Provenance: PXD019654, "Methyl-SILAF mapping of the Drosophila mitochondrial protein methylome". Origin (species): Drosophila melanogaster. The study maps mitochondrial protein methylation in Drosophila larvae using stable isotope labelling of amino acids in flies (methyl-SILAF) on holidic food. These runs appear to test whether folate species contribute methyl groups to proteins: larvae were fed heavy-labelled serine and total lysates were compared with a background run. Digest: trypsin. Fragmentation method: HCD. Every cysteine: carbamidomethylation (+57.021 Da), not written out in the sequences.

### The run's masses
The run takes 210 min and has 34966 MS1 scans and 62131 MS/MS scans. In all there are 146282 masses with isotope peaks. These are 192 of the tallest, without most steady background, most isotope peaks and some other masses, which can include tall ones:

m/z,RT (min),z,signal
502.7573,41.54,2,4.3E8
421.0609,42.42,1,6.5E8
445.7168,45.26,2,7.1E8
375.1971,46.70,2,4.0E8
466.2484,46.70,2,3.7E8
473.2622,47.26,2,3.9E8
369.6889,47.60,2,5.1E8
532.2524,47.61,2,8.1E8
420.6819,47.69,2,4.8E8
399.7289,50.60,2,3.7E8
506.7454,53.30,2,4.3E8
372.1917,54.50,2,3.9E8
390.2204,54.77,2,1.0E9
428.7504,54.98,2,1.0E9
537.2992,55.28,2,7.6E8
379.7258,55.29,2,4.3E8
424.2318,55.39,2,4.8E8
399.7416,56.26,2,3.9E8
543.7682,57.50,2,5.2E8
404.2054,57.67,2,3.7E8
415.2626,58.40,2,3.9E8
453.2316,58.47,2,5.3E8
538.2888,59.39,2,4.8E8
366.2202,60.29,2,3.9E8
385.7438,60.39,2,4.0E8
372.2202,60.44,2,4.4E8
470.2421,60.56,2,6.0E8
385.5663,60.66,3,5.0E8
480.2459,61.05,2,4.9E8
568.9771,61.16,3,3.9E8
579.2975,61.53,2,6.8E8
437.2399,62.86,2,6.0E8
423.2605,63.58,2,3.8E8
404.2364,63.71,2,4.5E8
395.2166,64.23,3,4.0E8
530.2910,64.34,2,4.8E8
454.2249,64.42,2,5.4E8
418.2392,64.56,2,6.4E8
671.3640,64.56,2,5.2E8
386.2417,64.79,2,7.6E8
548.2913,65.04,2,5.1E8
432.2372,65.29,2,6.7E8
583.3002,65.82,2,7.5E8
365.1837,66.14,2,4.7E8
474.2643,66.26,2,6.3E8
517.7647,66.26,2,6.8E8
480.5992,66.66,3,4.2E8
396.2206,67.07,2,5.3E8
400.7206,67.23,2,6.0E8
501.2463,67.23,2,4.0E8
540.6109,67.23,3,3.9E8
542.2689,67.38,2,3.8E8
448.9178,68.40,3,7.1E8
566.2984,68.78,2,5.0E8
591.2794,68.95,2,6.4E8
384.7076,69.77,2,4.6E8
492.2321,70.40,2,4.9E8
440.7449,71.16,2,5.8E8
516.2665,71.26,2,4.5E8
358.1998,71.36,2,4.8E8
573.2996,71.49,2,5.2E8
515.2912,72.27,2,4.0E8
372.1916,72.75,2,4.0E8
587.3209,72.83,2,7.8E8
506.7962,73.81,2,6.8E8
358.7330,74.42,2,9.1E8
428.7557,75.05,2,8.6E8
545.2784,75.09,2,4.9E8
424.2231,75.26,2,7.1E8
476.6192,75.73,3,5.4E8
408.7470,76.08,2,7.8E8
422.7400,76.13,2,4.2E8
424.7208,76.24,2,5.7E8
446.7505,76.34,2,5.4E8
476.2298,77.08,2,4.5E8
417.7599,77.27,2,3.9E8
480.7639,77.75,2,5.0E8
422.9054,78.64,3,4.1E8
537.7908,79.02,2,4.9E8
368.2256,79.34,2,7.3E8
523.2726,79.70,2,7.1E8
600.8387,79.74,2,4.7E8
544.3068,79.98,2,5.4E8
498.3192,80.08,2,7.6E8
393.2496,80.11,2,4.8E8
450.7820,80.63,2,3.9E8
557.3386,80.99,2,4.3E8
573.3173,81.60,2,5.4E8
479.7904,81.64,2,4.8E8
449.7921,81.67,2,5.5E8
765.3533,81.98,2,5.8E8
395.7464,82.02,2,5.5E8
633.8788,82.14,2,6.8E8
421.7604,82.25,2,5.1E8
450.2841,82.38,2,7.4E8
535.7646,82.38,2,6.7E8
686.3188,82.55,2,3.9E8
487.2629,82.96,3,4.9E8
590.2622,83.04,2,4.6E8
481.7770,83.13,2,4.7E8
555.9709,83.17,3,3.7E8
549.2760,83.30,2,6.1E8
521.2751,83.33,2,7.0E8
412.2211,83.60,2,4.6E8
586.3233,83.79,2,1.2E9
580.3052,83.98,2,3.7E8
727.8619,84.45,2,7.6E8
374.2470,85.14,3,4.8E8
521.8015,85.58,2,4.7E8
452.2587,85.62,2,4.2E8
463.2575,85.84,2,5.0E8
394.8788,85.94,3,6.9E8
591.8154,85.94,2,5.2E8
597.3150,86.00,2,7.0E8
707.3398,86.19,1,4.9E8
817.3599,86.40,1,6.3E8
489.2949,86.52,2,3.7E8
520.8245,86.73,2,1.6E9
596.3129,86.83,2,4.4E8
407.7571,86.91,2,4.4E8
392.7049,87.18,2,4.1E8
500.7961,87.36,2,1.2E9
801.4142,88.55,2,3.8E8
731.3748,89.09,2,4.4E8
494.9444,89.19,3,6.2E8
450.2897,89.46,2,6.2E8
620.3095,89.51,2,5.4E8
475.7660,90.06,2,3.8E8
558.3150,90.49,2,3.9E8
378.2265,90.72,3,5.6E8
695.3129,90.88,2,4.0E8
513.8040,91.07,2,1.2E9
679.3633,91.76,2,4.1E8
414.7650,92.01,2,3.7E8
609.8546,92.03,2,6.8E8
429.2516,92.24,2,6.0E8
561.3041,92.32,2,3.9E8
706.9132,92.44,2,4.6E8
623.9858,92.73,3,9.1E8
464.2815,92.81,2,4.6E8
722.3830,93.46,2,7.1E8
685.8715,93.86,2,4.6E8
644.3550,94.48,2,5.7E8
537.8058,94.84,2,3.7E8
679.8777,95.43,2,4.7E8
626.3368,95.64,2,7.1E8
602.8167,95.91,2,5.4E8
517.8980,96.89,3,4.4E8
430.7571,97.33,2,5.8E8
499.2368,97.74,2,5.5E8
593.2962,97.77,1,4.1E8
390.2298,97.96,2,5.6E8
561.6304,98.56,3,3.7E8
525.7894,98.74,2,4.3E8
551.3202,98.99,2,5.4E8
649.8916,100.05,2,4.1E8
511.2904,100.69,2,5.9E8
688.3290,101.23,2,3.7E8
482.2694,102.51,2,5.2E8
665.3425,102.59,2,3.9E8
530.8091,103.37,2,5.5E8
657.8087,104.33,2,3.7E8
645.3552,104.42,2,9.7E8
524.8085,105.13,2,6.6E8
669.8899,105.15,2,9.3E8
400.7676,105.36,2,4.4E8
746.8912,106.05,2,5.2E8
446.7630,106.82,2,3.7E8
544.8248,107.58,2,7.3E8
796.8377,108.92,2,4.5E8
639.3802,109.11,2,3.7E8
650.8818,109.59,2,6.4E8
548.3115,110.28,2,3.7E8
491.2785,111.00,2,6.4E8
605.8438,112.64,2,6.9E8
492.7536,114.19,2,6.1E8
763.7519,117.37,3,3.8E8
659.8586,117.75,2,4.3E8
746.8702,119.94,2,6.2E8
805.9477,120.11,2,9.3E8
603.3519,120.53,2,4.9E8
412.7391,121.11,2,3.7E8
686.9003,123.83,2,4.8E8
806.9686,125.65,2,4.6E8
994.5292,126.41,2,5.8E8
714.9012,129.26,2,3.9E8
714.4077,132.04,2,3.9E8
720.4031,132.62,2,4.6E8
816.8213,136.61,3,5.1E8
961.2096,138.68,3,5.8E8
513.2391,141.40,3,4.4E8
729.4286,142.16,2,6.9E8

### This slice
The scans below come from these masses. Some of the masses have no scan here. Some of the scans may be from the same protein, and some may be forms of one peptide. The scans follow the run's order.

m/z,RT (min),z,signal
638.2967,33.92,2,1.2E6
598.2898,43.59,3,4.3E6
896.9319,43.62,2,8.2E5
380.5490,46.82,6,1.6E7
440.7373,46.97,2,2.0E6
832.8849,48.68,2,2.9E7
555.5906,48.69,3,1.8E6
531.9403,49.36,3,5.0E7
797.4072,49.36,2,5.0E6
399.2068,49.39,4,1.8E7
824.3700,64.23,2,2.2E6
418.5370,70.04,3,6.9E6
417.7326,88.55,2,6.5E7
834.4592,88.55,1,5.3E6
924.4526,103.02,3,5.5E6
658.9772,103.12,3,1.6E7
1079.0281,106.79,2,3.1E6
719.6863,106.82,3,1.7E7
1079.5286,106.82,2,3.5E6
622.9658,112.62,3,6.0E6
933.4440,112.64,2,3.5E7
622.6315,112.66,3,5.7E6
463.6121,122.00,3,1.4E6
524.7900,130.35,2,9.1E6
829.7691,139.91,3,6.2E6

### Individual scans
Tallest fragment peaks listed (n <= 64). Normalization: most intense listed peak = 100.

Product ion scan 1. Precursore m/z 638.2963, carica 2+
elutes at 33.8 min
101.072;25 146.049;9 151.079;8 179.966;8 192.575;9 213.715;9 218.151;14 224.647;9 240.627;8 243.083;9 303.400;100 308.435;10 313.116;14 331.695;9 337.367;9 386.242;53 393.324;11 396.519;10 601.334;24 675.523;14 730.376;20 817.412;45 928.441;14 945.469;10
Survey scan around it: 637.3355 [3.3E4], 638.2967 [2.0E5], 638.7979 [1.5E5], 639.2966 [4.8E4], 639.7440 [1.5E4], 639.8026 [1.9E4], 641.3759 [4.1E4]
Leading candidate: DSQQSEGSAPAAK (confidence 0.99)
Source protein: UPF0389 protein CG9231 (CG9231, Q9VW12)
Labelled peaks:
y2 +AK	218.15
y4 +PA	386.24
y7 +GSA	601.33
y8 +E	730.38
y9 +S	817.41
y10 +Q	945.47
y10-NH3	928.44
b3-H2O	313.12
imm. Q	101.07

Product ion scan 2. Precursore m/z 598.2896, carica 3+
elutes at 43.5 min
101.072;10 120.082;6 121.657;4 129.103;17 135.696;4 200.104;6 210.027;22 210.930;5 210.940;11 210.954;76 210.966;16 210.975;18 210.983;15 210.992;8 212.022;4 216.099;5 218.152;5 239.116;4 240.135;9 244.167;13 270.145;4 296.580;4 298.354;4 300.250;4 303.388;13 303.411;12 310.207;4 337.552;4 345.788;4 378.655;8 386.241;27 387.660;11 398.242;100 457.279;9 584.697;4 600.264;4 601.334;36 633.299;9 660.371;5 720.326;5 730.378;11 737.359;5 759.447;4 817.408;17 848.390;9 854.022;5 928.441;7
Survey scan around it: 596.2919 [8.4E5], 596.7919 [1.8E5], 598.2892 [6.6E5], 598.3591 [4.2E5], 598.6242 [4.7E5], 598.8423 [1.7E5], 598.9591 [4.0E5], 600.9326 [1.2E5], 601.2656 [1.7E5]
Against scan 1, the neutral mass is about 517.27 Da heavier. Recurring here: scan 1's y2, y4, y7, y8 and y9.
Leading candidate: KQFNDSQQSEGSAPAAK (confidence 0.99)
Source protein: UPF0389 protein CG9231 (CG9231, Q9VW12)
Labelled peaks:
y2 +AK	218.15
y4 +PA	386.24
y5 +A	457.28
y7 +GS	601.33
y8 +E	730.38
y9 +S	817.41
b5	633.30
b6 +S	720.33
b7 +Q	848.39
y1-H2O	129.10
y10-NH3	928.44
b2-NH3	240.14
internal-GSA	216.10
imm. Q	101.07
imm. F	120.08

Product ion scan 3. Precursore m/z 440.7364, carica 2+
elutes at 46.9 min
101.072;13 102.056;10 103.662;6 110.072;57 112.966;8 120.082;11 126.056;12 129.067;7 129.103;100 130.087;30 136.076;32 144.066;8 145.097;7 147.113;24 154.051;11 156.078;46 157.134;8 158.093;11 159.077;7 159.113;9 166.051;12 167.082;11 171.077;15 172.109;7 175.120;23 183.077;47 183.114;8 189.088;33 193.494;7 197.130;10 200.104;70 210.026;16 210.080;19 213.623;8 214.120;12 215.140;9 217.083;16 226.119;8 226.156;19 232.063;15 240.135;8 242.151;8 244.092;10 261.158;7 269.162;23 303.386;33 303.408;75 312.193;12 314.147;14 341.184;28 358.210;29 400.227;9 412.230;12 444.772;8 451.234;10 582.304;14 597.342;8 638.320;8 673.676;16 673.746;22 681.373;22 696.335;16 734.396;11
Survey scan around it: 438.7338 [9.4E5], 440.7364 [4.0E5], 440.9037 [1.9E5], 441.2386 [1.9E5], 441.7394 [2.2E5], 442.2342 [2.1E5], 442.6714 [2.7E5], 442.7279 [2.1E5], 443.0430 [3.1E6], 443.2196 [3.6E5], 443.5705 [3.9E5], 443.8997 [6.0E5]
Leading candidate: no confident match

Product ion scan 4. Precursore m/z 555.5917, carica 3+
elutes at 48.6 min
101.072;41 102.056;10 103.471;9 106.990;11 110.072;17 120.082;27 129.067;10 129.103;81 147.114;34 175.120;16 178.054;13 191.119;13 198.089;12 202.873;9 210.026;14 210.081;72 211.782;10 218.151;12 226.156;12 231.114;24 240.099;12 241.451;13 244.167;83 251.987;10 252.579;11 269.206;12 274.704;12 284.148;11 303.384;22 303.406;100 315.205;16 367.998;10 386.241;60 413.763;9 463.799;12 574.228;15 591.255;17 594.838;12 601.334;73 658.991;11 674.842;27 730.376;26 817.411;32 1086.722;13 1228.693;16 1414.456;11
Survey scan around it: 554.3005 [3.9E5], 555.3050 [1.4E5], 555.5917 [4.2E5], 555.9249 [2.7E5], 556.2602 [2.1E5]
Relative to scan 2, this peptide measures about 128.09 Da lighter. Recurring here: that scan's y2, y4, y7, y8 and y9.
Leading candidate: QFNDSQQSEGSAPAAK (confidence 0.90)
Source protein: UPF0389 protein CG9231 (CG9231, Q9VW12)
Labelled peaks:
y1 +K	147.11
y2 +A	218.15
y4 +PA	386.24
y7 +GSA	601.33
y8 +E	730.38
y9 +S	817.41
y1-H2O	129.10
b5-H2O	574.23
a1	101.07
imm. E	102.06
imm. F	120.08

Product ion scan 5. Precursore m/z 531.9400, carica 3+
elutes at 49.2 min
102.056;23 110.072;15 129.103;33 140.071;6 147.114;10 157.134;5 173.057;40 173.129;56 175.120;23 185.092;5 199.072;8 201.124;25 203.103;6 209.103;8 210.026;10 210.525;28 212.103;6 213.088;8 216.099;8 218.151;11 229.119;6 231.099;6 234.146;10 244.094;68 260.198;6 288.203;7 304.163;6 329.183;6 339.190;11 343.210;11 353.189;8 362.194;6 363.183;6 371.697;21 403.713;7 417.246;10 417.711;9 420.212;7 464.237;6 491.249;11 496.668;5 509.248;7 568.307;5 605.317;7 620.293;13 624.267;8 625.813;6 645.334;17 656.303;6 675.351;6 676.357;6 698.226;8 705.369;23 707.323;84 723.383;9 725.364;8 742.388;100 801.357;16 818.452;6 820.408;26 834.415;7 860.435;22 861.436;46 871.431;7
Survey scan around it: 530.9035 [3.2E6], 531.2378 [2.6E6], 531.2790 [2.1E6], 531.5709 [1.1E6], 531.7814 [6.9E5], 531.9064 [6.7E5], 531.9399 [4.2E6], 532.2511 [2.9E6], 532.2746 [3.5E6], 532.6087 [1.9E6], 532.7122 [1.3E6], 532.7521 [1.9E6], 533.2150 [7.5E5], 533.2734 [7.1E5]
Leading candidate: ETIKNHEPNNLER (confidence 0.99)
Source protein: UPF0389 protein CG9231 (CG9231, Q9VW12)
Labelled peaks:
y1 +R	175.12
y2 +E	304.16
y3 +L	417.25
y5 +NN	645.33
y6 +P	742.39
y6 2+	371.70
y7 +E	871.43
y10 2+ +KNH	625.81
b2 +ET	231.10
b6	723.38
b6 2+	362.19
y6-NH3	725.36
y6-NH3 2+	363.18
b2-H2O	213.09
b5-H2O	568.31
b6-H2O	705.37
b6-H2O 2+	353.19
b7-H2O	834.42
b7-H2O 2+	417.71
a1	102.06
a2	203.10
internal-KNHE	509.25
imm. H	110.07

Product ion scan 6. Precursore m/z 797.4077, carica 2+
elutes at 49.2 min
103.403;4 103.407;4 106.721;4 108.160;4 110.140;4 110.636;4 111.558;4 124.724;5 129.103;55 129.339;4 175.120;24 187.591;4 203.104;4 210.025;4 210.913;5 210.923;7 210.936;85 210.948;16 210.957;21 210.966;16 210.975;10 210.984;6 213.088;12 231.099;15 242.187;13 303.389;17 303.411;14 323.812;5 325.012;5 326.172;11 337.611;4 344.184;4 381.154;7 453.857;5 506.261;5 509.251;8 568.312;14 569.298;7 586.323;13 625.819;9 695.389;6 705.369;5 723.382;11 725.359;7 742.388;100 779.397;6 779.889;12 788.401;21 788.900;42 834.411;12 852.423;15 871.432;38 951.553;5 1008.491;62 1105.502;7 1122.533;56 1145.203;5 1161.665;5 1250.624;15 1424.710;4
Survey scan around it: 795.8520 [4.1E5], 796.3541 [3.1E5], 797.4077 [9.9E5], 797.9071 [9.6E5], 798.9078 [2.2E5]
Same neutral mass as scan 5, in a different charge state and at about the same time. Shared peaks include scan 5's b2, b6, y1, y6, y7 and y10 2+.
Leading candidate: ETIKNHEPNNLER (confidence 0.99)
Source protein: UPF0389 protein CG9231 (CG9231, Q9VW12)
Labelled peaks:
y1 +R	175.12
y6	742.39
y7 +E	871.43
y8 +H	1008.49
y9 +N	1122.53
y10 +K	1250.62
y10 2+	625.82
b2 +ET	231.10
b3 +I	344.18
b5 +KN	586.32
b6 +H	723.38
b7 +E	852.42
y6-NH3	725.36
y9-NH3	1105.50
b2-H2O	213.09
b3-H2O	326.17
b5-H2O	568.31
b5-NH3	569.30
b6-H2O	705.37
b7-H2O	834.41
a2	203.10
a6	695.39
precursor-H2O 2+	788.40
precursor-NH3 2+	788.90
internal-IK	242.19
internal-NHE	381.15
internal-KNHE	509.25

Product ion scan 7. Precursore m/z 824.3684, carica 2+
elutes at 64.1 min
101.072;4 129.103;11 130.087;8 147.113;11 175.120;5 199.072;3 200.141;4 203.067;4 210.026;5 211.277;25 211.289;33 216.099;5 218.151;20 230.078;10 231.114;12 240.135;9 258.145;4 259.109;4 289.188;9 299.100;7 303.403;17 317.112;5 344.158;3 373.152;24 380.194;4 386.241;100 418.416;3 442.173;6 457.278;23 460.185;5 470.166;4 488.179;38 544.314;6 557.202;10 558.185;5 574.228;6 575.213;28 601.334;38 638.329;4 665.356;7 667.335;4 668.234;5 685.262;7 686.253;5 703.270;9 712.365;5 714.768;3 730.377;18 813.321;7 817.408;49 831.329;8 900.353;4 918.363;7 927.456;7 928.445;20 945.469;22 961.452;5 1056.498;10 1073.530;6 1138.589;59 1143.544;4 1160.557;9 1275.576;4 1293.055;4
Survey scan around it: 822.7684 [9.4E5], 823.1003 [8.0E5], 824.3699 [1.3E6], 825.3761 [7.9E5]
Against scan 4, the neutral mass is about 17.03 Da lighter. The peaks in common include that scan's y1, y2, y4, y7, y8 and y9.
Leading candidate: [-17.0265]-QFNDSQQSEGSAPAAK (confidence 0.99)
Source protein: UPF0389 protein CG9231 (CG9231, Q9VW12)
Labelled peaks:
y1 +K	147.11
y2 +A	218.15
y3 +A	289.19
y4 +P	386.24
y5 +A	457.28
y6 +S	544.31
y7 +G	601.33
y8 +E	730.38
y9 +S	817.41
y10 +Q	945.47
y11 +Q	1073.53
y12 +S	1160.56
y13 +D	1275.58
b2 +[-17.0265]-QF	259.11
b3 +N	373.15
b4 +D	488.18
b5 +S	575.21
b6 +Q	703.27
b7 +Q	831.33
b8 +S	918.36
y1-H2O	129.10
y1-NH3	130.09
y2-H2O	200.14
y8-H2O	712.37
y10-H2O	927.46
y10-NH3	928.45
y11-NH3	1056.50
b4-H2O	470.17
b5-H2O	557.20
b5-NH3	558.19
b6-H2O	685.26
b7-H2O	813.32
b8-H2O	900.35
a2	231.11
a4	460.19
internal-DS	203.07
internal-SQ	216.10
internal-ND	230.08
internal-APA	240.14
internal-NDS-H2O	299.10
internal-NDS	317.11
internal-SQQ	344.16
imm. Q	101.07

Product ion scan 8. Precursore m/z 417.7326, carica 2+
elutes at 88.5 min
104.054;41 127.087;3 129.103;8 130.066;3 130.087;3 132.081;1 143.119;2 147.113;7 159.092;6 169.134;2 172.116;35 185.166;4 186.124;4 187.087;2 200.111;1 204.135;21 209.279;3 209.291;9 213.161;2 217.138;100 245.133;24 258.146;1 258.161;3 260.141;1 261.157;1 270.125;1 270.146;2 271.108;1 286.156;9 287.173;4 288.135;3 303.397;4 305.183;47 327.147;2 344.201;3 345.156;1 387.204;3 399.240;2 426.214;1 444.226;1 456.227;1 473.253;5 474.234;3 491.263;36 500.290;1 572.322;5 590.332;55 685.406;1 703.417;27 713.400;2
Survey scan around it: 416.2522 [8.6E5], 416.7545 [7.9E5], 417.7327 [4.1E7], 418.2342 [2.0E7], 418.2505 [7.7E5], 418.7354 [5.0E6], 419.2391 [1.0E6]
Leading candidate: MLVWTGK (confidence 0.99)
Source protein: UPF0389 protein CG9231 (CG9231, Q9VW12)
Labelled peaks:
y1 +K	147.11
y2 +G	204.14
y3 +T	305.18
y4 +W	491.26
y5 +V	590.33
y6 +L	703.42
b2 +ML	245.13
b3 +V	344.20
y1-H2O	129.10
y1-NH3	130.09
y2-H2O	186.12
y3-H2O	287.17
y4-H2O	473.25
y4-NH3	474.23
y5-H2O	572.32
y6-H2O	685.41
a2	217.14
internal-LV-CO	185.17
internal-LV	213.16
internal-VW-CO	258.16
internal-WT-CO	260.14
internal-WT-H2O	270.13
internal-VW	286.16
internal-WT	288.14
internal-WTG-H2O	327.15
internal-WTG	345.16
internal-VWT	387.20
internal-LVW	399.24
internal-VWTG	444.23
internal-LVWT	500.29
imm. M	104.05
imm. W	159.09

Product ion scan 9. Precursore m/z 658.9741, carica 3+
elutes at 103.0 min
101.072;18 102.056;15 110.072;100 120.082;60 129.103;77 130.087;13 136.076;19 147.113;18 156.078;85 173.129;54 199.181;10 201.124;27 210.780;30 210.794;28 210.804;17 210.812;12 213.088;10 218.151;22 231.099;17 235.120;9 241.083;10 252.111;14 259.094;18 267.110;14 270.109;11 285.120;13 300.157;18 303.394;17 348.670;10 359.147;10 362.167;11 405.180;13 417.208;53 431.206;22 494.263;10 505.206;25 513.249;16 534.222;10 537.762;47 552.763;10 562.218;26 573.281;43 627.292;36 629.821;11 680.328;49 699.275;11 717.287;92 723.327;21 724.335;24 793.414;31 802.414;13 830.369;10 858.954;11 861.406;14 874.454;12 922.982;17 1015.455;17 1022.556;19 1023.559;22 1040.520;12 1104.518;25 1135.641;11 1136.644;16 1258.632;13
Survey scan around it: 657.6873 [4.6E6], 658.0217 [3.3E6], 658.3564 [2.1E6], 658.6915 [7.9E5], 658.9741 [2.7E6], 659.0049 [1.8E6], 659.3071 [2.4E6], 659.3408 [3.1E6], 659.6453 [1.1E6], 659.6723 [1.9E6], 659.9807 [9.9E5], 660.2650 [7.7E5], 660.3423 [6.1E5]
Leading candidate: no peptide assigned

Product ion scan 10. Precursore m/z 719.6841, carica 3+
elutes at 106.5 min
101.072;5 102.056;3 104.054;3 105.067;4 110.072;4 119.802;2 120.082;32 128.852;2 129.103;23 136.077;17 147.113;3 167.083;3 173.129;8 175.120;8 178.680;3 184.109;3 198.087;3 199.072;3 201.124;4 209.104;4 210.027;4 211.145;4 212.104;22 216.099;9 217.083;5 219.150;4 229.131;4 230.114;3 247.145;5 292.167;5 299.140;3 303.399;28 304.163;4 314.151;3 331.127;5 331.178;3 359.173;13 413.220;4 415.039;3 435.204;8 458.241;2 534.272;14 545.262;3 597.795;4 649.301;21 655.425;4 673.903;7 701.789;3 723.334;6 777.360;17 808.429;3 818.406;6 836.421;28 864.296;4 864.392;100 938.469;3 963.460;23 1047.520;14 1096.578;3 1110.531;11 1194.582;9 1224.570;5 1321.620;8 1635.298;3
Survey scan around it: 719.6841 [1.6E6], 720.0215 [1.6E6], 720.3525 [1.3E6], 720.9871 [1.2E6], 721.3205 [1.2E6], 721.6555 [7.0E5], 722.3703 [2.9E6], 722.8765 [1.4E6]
Leading candidate: YKSQSEIPNFVSQDVMER (confidence 0.99)
Source protein: UPF0389 protein CG9231 (CG9231, Q9VW12)
Labelled peaks:
y1 +R	175.12
y2 +E	304.16
y3 +M	435.20
y4 +V	534.27
y5 +D	649.30
y6 +Q	777.36
y7 +S	864.39
y8 +V	963.46
y9 +F	1110.53
y10 +N	1224.57
y11 +P	1321.62
b2 +YK	292.17
b6	723.33
b7 +I	836.42
b9 +PN	1047.52
b10 +F	1194.58
b10 2+	597.80
b7-H2O	818.41
a7	808.43
internal-PN-CO	184.11
internal-SQ-H2O	198.09
internal-SE-H2O	199.07
internal-IP	211.15
internal-PN	212.10
internal-SQ	216.10
internal-SE	217.08
internal-FV-CO	219.15
internal-FV	247.15
internal-SQD	331.13
internal-PNF	359.17
internal-PNFV	458.24
imm. Q	101.07
imm. E	102.06
imm. M	104.05
imm. F	120.08
imm. Y	136.08

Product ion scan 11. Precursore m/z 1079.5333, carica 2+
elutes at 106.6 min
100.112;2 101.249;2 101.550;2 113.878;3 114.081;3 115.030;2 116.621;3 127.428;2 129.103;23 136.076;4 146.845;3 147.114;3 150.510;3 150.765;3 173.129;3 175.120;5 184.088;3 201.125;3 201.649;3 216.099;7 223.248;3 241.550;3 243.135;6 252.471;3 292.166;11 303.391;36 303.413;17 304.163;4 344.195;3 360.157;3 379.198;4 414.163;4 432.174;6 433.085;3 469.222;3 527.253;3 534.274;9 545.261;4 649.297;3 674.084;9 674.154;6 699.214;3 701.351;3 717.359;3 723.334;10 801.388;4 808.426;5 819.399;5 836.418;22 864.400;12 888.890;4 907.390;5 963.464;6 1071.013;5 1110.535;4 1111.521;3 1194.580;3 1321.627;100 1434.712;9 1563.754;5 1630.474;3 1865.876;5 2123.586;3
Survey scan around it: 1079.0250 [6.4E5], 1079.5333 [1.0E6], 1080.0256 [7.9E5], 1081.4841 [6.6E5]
Leading candidate: YKSQSEIPNFVSQDVMER picked at isotope +1 (confidence 0.90)
Source protein: UPF0389 protein CG9231 (CG9231, Q9VW12)
Labelled peaks:
y1 +R	175.12
y2 +E	304.16
y4 +VM	534.27
y5 +D	649.30
y7 +SQ	864.40
y8 +V	963.46
y9 +F	1110.54
y11 +PN	1321.63
y12 +I	1434.71
y13 +E	1563.75
y16 +SQS	1865.88
b2 +YK	292.17
b3 +S	379.20
b6 +QSE	723.33
b7 +I	836.42
b10 +PNF	1194.58
b7-NH3	819.40
a7	808.43
internal-SQ	216.10
internal-EI	243.14
internal-KSQ	344.20
internal-SQSE	432.17
imm. Y	136.08

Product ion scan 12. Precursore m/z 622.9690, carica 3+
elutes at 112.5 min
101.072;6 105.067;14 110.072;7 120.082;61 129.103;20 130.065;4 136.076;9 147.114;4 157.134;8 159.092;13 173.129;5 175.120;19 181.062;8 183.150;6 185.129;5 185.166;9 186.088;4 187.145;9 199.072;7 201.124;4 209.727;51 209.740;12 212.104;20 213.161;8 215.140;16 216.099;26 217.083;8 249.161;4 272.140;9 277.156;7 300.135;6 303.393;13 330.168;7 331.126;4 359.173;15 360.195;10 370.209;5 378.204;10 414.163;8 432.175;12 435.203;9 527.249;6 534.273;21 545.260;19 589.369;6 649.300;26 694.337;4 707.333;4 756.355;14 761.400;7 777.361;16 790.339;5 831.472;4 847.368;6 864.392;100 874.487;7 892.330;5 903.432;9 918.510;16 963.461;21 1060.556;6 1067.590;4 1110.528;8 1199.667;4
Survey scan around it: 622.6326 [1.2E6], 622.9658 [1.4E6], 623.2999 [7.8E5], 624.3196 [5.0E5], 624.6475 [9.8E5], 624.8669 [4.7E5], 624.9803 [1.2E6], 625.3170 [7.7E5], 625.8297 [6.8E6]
Leading candidate: SQSEIPNFVSQDVMER picked at isotope +1 (confidence 0.99)
Source protein: UPF0389 protein CG9231 (CG9231, Q9VW12)
Labelled peaks:
y1 +R	175.12
y3 +ME	435.20
y4 +V	534.27
y5 +D	649.30
y6 +Q	777.36
y7 +S	864.39
y8 +V	963.46
y9 +F	1110.53
b2 +SQ	216.10
b4 +SE	432.18
b5 +I	545.26
b7 +PN	756.36
b8 +F	903.43
y7-NH3	847.37
b2-NH3	199.07
b4-H2O	414.16
b5-H2O	527.25
internal-PN	212.10
internal-SE	217.08
internal-SEI	330.17
internal-SQD	331.13
internal-PNF	359.17
imm. Q	101.07
imm. F	120.08

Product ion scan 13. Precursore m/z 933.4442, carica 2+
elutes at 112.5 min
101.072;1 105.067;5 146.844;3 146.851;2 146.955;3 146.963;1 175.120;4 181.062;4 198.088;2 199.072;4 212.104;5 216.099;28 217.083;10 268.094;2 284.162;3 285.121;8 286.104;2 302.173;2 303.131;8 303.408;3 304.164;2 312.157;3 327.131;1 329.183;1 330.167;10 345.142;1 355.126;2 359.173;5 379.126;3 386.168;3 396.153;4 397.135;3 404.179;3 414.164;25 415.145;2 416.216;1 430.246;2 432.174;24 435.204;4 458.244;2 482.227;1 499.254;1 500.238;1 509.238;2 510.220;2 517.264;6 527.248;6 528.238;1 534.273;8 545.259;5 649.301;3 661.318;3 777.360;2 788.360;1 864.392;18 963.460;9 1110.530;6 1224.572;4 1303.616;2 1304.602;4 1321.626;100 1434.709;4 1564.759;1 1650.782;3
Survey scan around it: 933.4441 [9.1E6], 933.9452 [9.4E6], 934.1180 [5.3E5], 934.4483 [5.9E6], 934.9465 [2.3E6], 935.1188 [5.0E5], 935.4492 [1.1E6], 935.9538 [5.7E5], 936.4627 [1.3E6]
Relative to scan 10, this peptide measures about 291.16 Da lighter. The peaks in common include scan 10's y4, y5, y6, y7, y8, y9, y10 and y11. Moved by the same mass: scan 10's b6 to 432.17 (b4 here), b7 to 545.26 (b5 here).
Leading candidate: SQSEIPNFVSQDVMER (confidence 0.99)
Source protein: UPF0389 protein CG9231 (CG9231, Q9VW12)
Labelled peaks:
y1 +R	175.12
y2 +E	304.16
y3 +M	435.20
y4 +V	534.27
y5 +D	649.30
y6 +Q	777.36
y7 +S	864.39
y8 +V	963.46
y9 +F	1110.53
y10 +N	1224.57
y11 +P	1321.63
y11 2+	661.32
y12 +I	1434.71
y14 +SE	1650.78
b2 +SQ	216.10
b3 +S	303.13
b4 +E	432.17
b5 +I	545.26
y11-H2O	1303.62
y11-NH3	1304.60
b2-H2O	198.09
b2-NH3	199.07
b3-H2O	285.12
b3-NH3	286.10
b4-H2O	414.16
b4-NH3	415.15
b5-H2O	527.25
a4	404.18
a5	517.26
internal-PN	212.10
internal-SE	217.08
internal-SEI-H2O	312.16
internal-QSE-H2O	327.13
internal-SEI	330.17
internal-QSE	345.14
internal-PNF	359.17
internal-PNFV	458.24
imm. Q	101.07

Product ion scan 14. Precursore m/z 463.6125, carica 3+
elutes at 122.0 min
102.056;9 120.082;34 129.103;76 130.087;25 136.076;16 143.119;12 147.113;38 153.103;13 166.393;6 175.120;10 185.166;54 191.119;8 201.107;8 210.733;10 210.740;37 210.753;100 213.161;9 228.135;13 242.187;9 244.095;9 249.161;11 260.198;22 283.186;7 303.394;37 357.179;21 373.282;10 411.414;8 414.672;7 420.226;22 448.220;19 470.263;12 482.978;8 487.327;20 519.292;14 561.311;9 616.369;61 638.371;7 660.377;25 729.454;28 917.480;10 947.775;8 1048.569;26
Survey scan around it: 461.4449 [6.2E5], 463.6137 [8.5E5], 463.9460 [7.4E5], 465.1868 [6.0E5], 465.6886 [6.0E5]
Leading candidate: LVKDGFLENLIK (confidence 0.99)
Source protein: GH11143p (Dci, Q8MR61)
Labelled peaks:
y1 +K	147.11
y2 +I	260.20
y3 +L	373.28
y4 +N	487.33
y5 +E	616.37
y6 +L	729.45
y9 +DGF	1048.57
y11 2+ +VK	638.37
b2 +LV	213.16
b6	660.38
y1-H2O	129.10
y1-NH3	130.09
y2-H2O	242.19
a2	185.17
internal-NL	228.14
internal-EN	244.10
internal-LEN	357.18
internal-KDGF	448.22
internal-LENL	470.26
imm. E	102.06
imm. F	120.08

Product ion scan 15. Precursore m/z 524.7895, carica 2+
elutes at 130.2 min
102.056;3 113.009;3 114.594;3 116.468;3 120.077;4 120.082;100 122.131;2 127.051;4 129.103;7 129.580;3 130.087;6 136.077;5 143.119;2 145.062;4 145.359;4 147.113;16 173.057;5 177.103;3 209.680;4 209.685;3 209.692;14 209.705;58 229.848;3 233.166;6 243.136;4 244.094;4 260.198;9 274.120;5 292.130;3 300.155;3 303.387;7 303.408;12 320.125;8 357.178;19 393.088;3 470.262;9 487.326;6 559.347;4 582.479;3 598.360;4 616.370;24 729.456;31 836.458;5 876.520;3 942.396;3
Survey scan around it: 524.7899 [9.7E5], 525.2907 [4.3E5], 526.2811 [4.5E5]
Against scan 14, this peptide measures about 340.25 Da lighter. Recurring here: scan 14's y1, y2, y4, y5 and y6. Shifted by that mass: scan 14's b6 to 320.13 (b3 here).
Leading candidate: DGFLENLIK (confidence 0.99)
Source protein: GH11143p (Dci, Q8MR61)
Labelled peaks:
y1 +K	147.11
y2 +I	260.20
y4 +NL	487.33
y5 +E	616.37
y6 +L	729.46
y7 +F	876.52
b2 +DG	173.06
b3 +F	320.13
y1-H2O	129.10
y1-NH3	130.09
y5-H2O	598.36
a2	145.06
a3	292.13
internal-LE	243.14
internal-EN	244.09
internal-LEN	357.18
internal-LENL	470.26
imm. E	102.06
imm. F	120.08

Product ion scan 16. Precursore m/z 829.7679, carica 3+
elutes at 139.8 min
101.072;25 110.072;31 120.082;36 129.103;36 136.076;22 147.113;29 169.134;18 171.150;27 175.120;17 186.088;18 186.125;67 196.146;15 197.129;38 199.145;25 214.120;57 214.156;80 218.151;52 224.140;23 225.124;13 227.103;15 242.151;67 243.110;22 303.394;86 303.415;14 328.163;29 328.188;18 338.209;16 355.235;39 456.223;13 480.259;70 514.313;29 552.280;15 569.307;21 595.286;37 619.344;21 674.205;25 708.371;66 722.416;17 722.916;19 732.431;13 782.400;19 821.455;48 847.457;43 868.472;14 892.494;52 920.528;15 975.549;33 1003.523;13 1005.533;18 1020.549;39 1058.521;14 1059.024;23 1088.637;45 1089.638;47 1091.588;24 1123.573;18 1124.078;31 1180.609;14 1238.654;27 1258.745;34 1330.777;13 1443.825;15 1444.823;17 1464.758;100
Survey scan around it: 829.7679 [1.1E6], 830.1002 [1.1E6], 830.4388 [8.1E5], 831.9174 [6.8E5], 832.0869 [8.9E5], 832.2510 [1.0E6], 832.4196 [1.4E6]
Leading candidate: QLLQQFQHPEFAQAIIDFASR (confidence 0.99)
Source protein: GH11143p (Dci, Q8MR61)
Labelled peaks:
y1 +R	175.12
y4 +FAS	480.26
y5 +D	595.29
y6 +I	708.37
y7 +I	821.46
y8 +A	892.49
y9 +Q	1020.55
y10 +A	1091.59
y11 +F	1238.65
y13 +PE	1464.76
y19 2+	1123.57
b2 +QL	242.15
b3 +L	355.24
y9-NH3	1003.52
y18-NH3 2+	1058.52
b2-H2O	224.14
b2-NH3	225.12
b3-NH3	338.21
b7-H2O	868.47
b8-H2O	1005.53
a1	101.07
a2	214.16
internal-PE	227.10
imm. H	110.07
imm. F	120.08
y18-NH3 2+ 13C	1059.02
y19 2+ 13C	1124.08

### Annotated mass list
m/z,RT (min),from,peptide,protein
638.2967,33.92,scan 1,DSQQSEGSAPAAK,CG9231
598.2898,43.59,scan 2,KQFNDSQQSEGSAPAAK,CG9231
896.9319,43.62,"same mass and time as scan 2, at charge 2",KQFNDSQQSEGSAPAAK,CG9231
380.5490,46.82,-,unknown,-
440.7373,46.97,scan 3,unknown,-
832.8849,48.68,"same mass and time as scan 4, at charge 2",QFNDSQQSEGSAPAAK,CG9231
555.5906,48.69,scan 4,QFNDSQQSEGSAPAAK,CG9231
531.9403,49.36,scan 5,ETIKNHEPNNLER,CG9231
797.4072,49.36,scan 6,ETIKNHEPNNLER,CG9231
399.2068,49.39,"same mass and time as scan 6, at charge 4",ETIKNHEPNNLER,CG9231
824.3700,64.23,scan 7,[-17.0265]-QFNDSQQSEGSAPAAK,CG9231
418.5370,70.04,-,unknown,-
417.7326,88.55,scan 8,MLVWTGK,CG9231
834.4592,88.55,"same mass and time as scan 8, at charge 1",MLVWTGK,CG9231
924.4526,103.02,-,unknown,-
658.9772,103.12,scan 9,unknown,-
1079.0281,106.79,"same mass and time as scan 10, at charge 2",YKSQSEIPNFVSQDVMER,CG9231
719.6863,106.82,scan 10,YKSQSEIPNFVSQDVMER,CG9231
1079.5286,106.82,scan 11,YKSQSEIPNFVSQDVMER picked at isotope +1,CG9231
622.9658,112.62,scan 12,SQSEIPNFVSQDVMER picked at isotope +1,CG9231
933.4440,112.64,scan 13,SQSEIPNFVSQDVMER,CG9231
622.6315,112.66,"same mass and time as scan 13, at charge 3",SQSEIPNFVSQDVMER,CG9231
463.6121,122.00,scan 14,LVKDGFLENLIK,Dci
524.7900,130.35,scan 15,DGFLENLIK,Dci
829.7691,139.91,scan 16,QLLQQFQHPEFAQAIIDFASR,Dci

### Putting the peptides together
- Scans 1, 2, 4, 5, 6, 7, 8, 10, 11, 12 and 13: 7 peptides of UPF0389 protein CG9231 (CG9231, Q9VW12). These scans cover residues 24-36, 38-62 and 109-125 of its 125 residues.
- Scans 14, 15 and 16: 3 peptides of GH11143p (Dci, Q8MR61). These scans cover residues 220-231 and 239-259 of its 265 residues.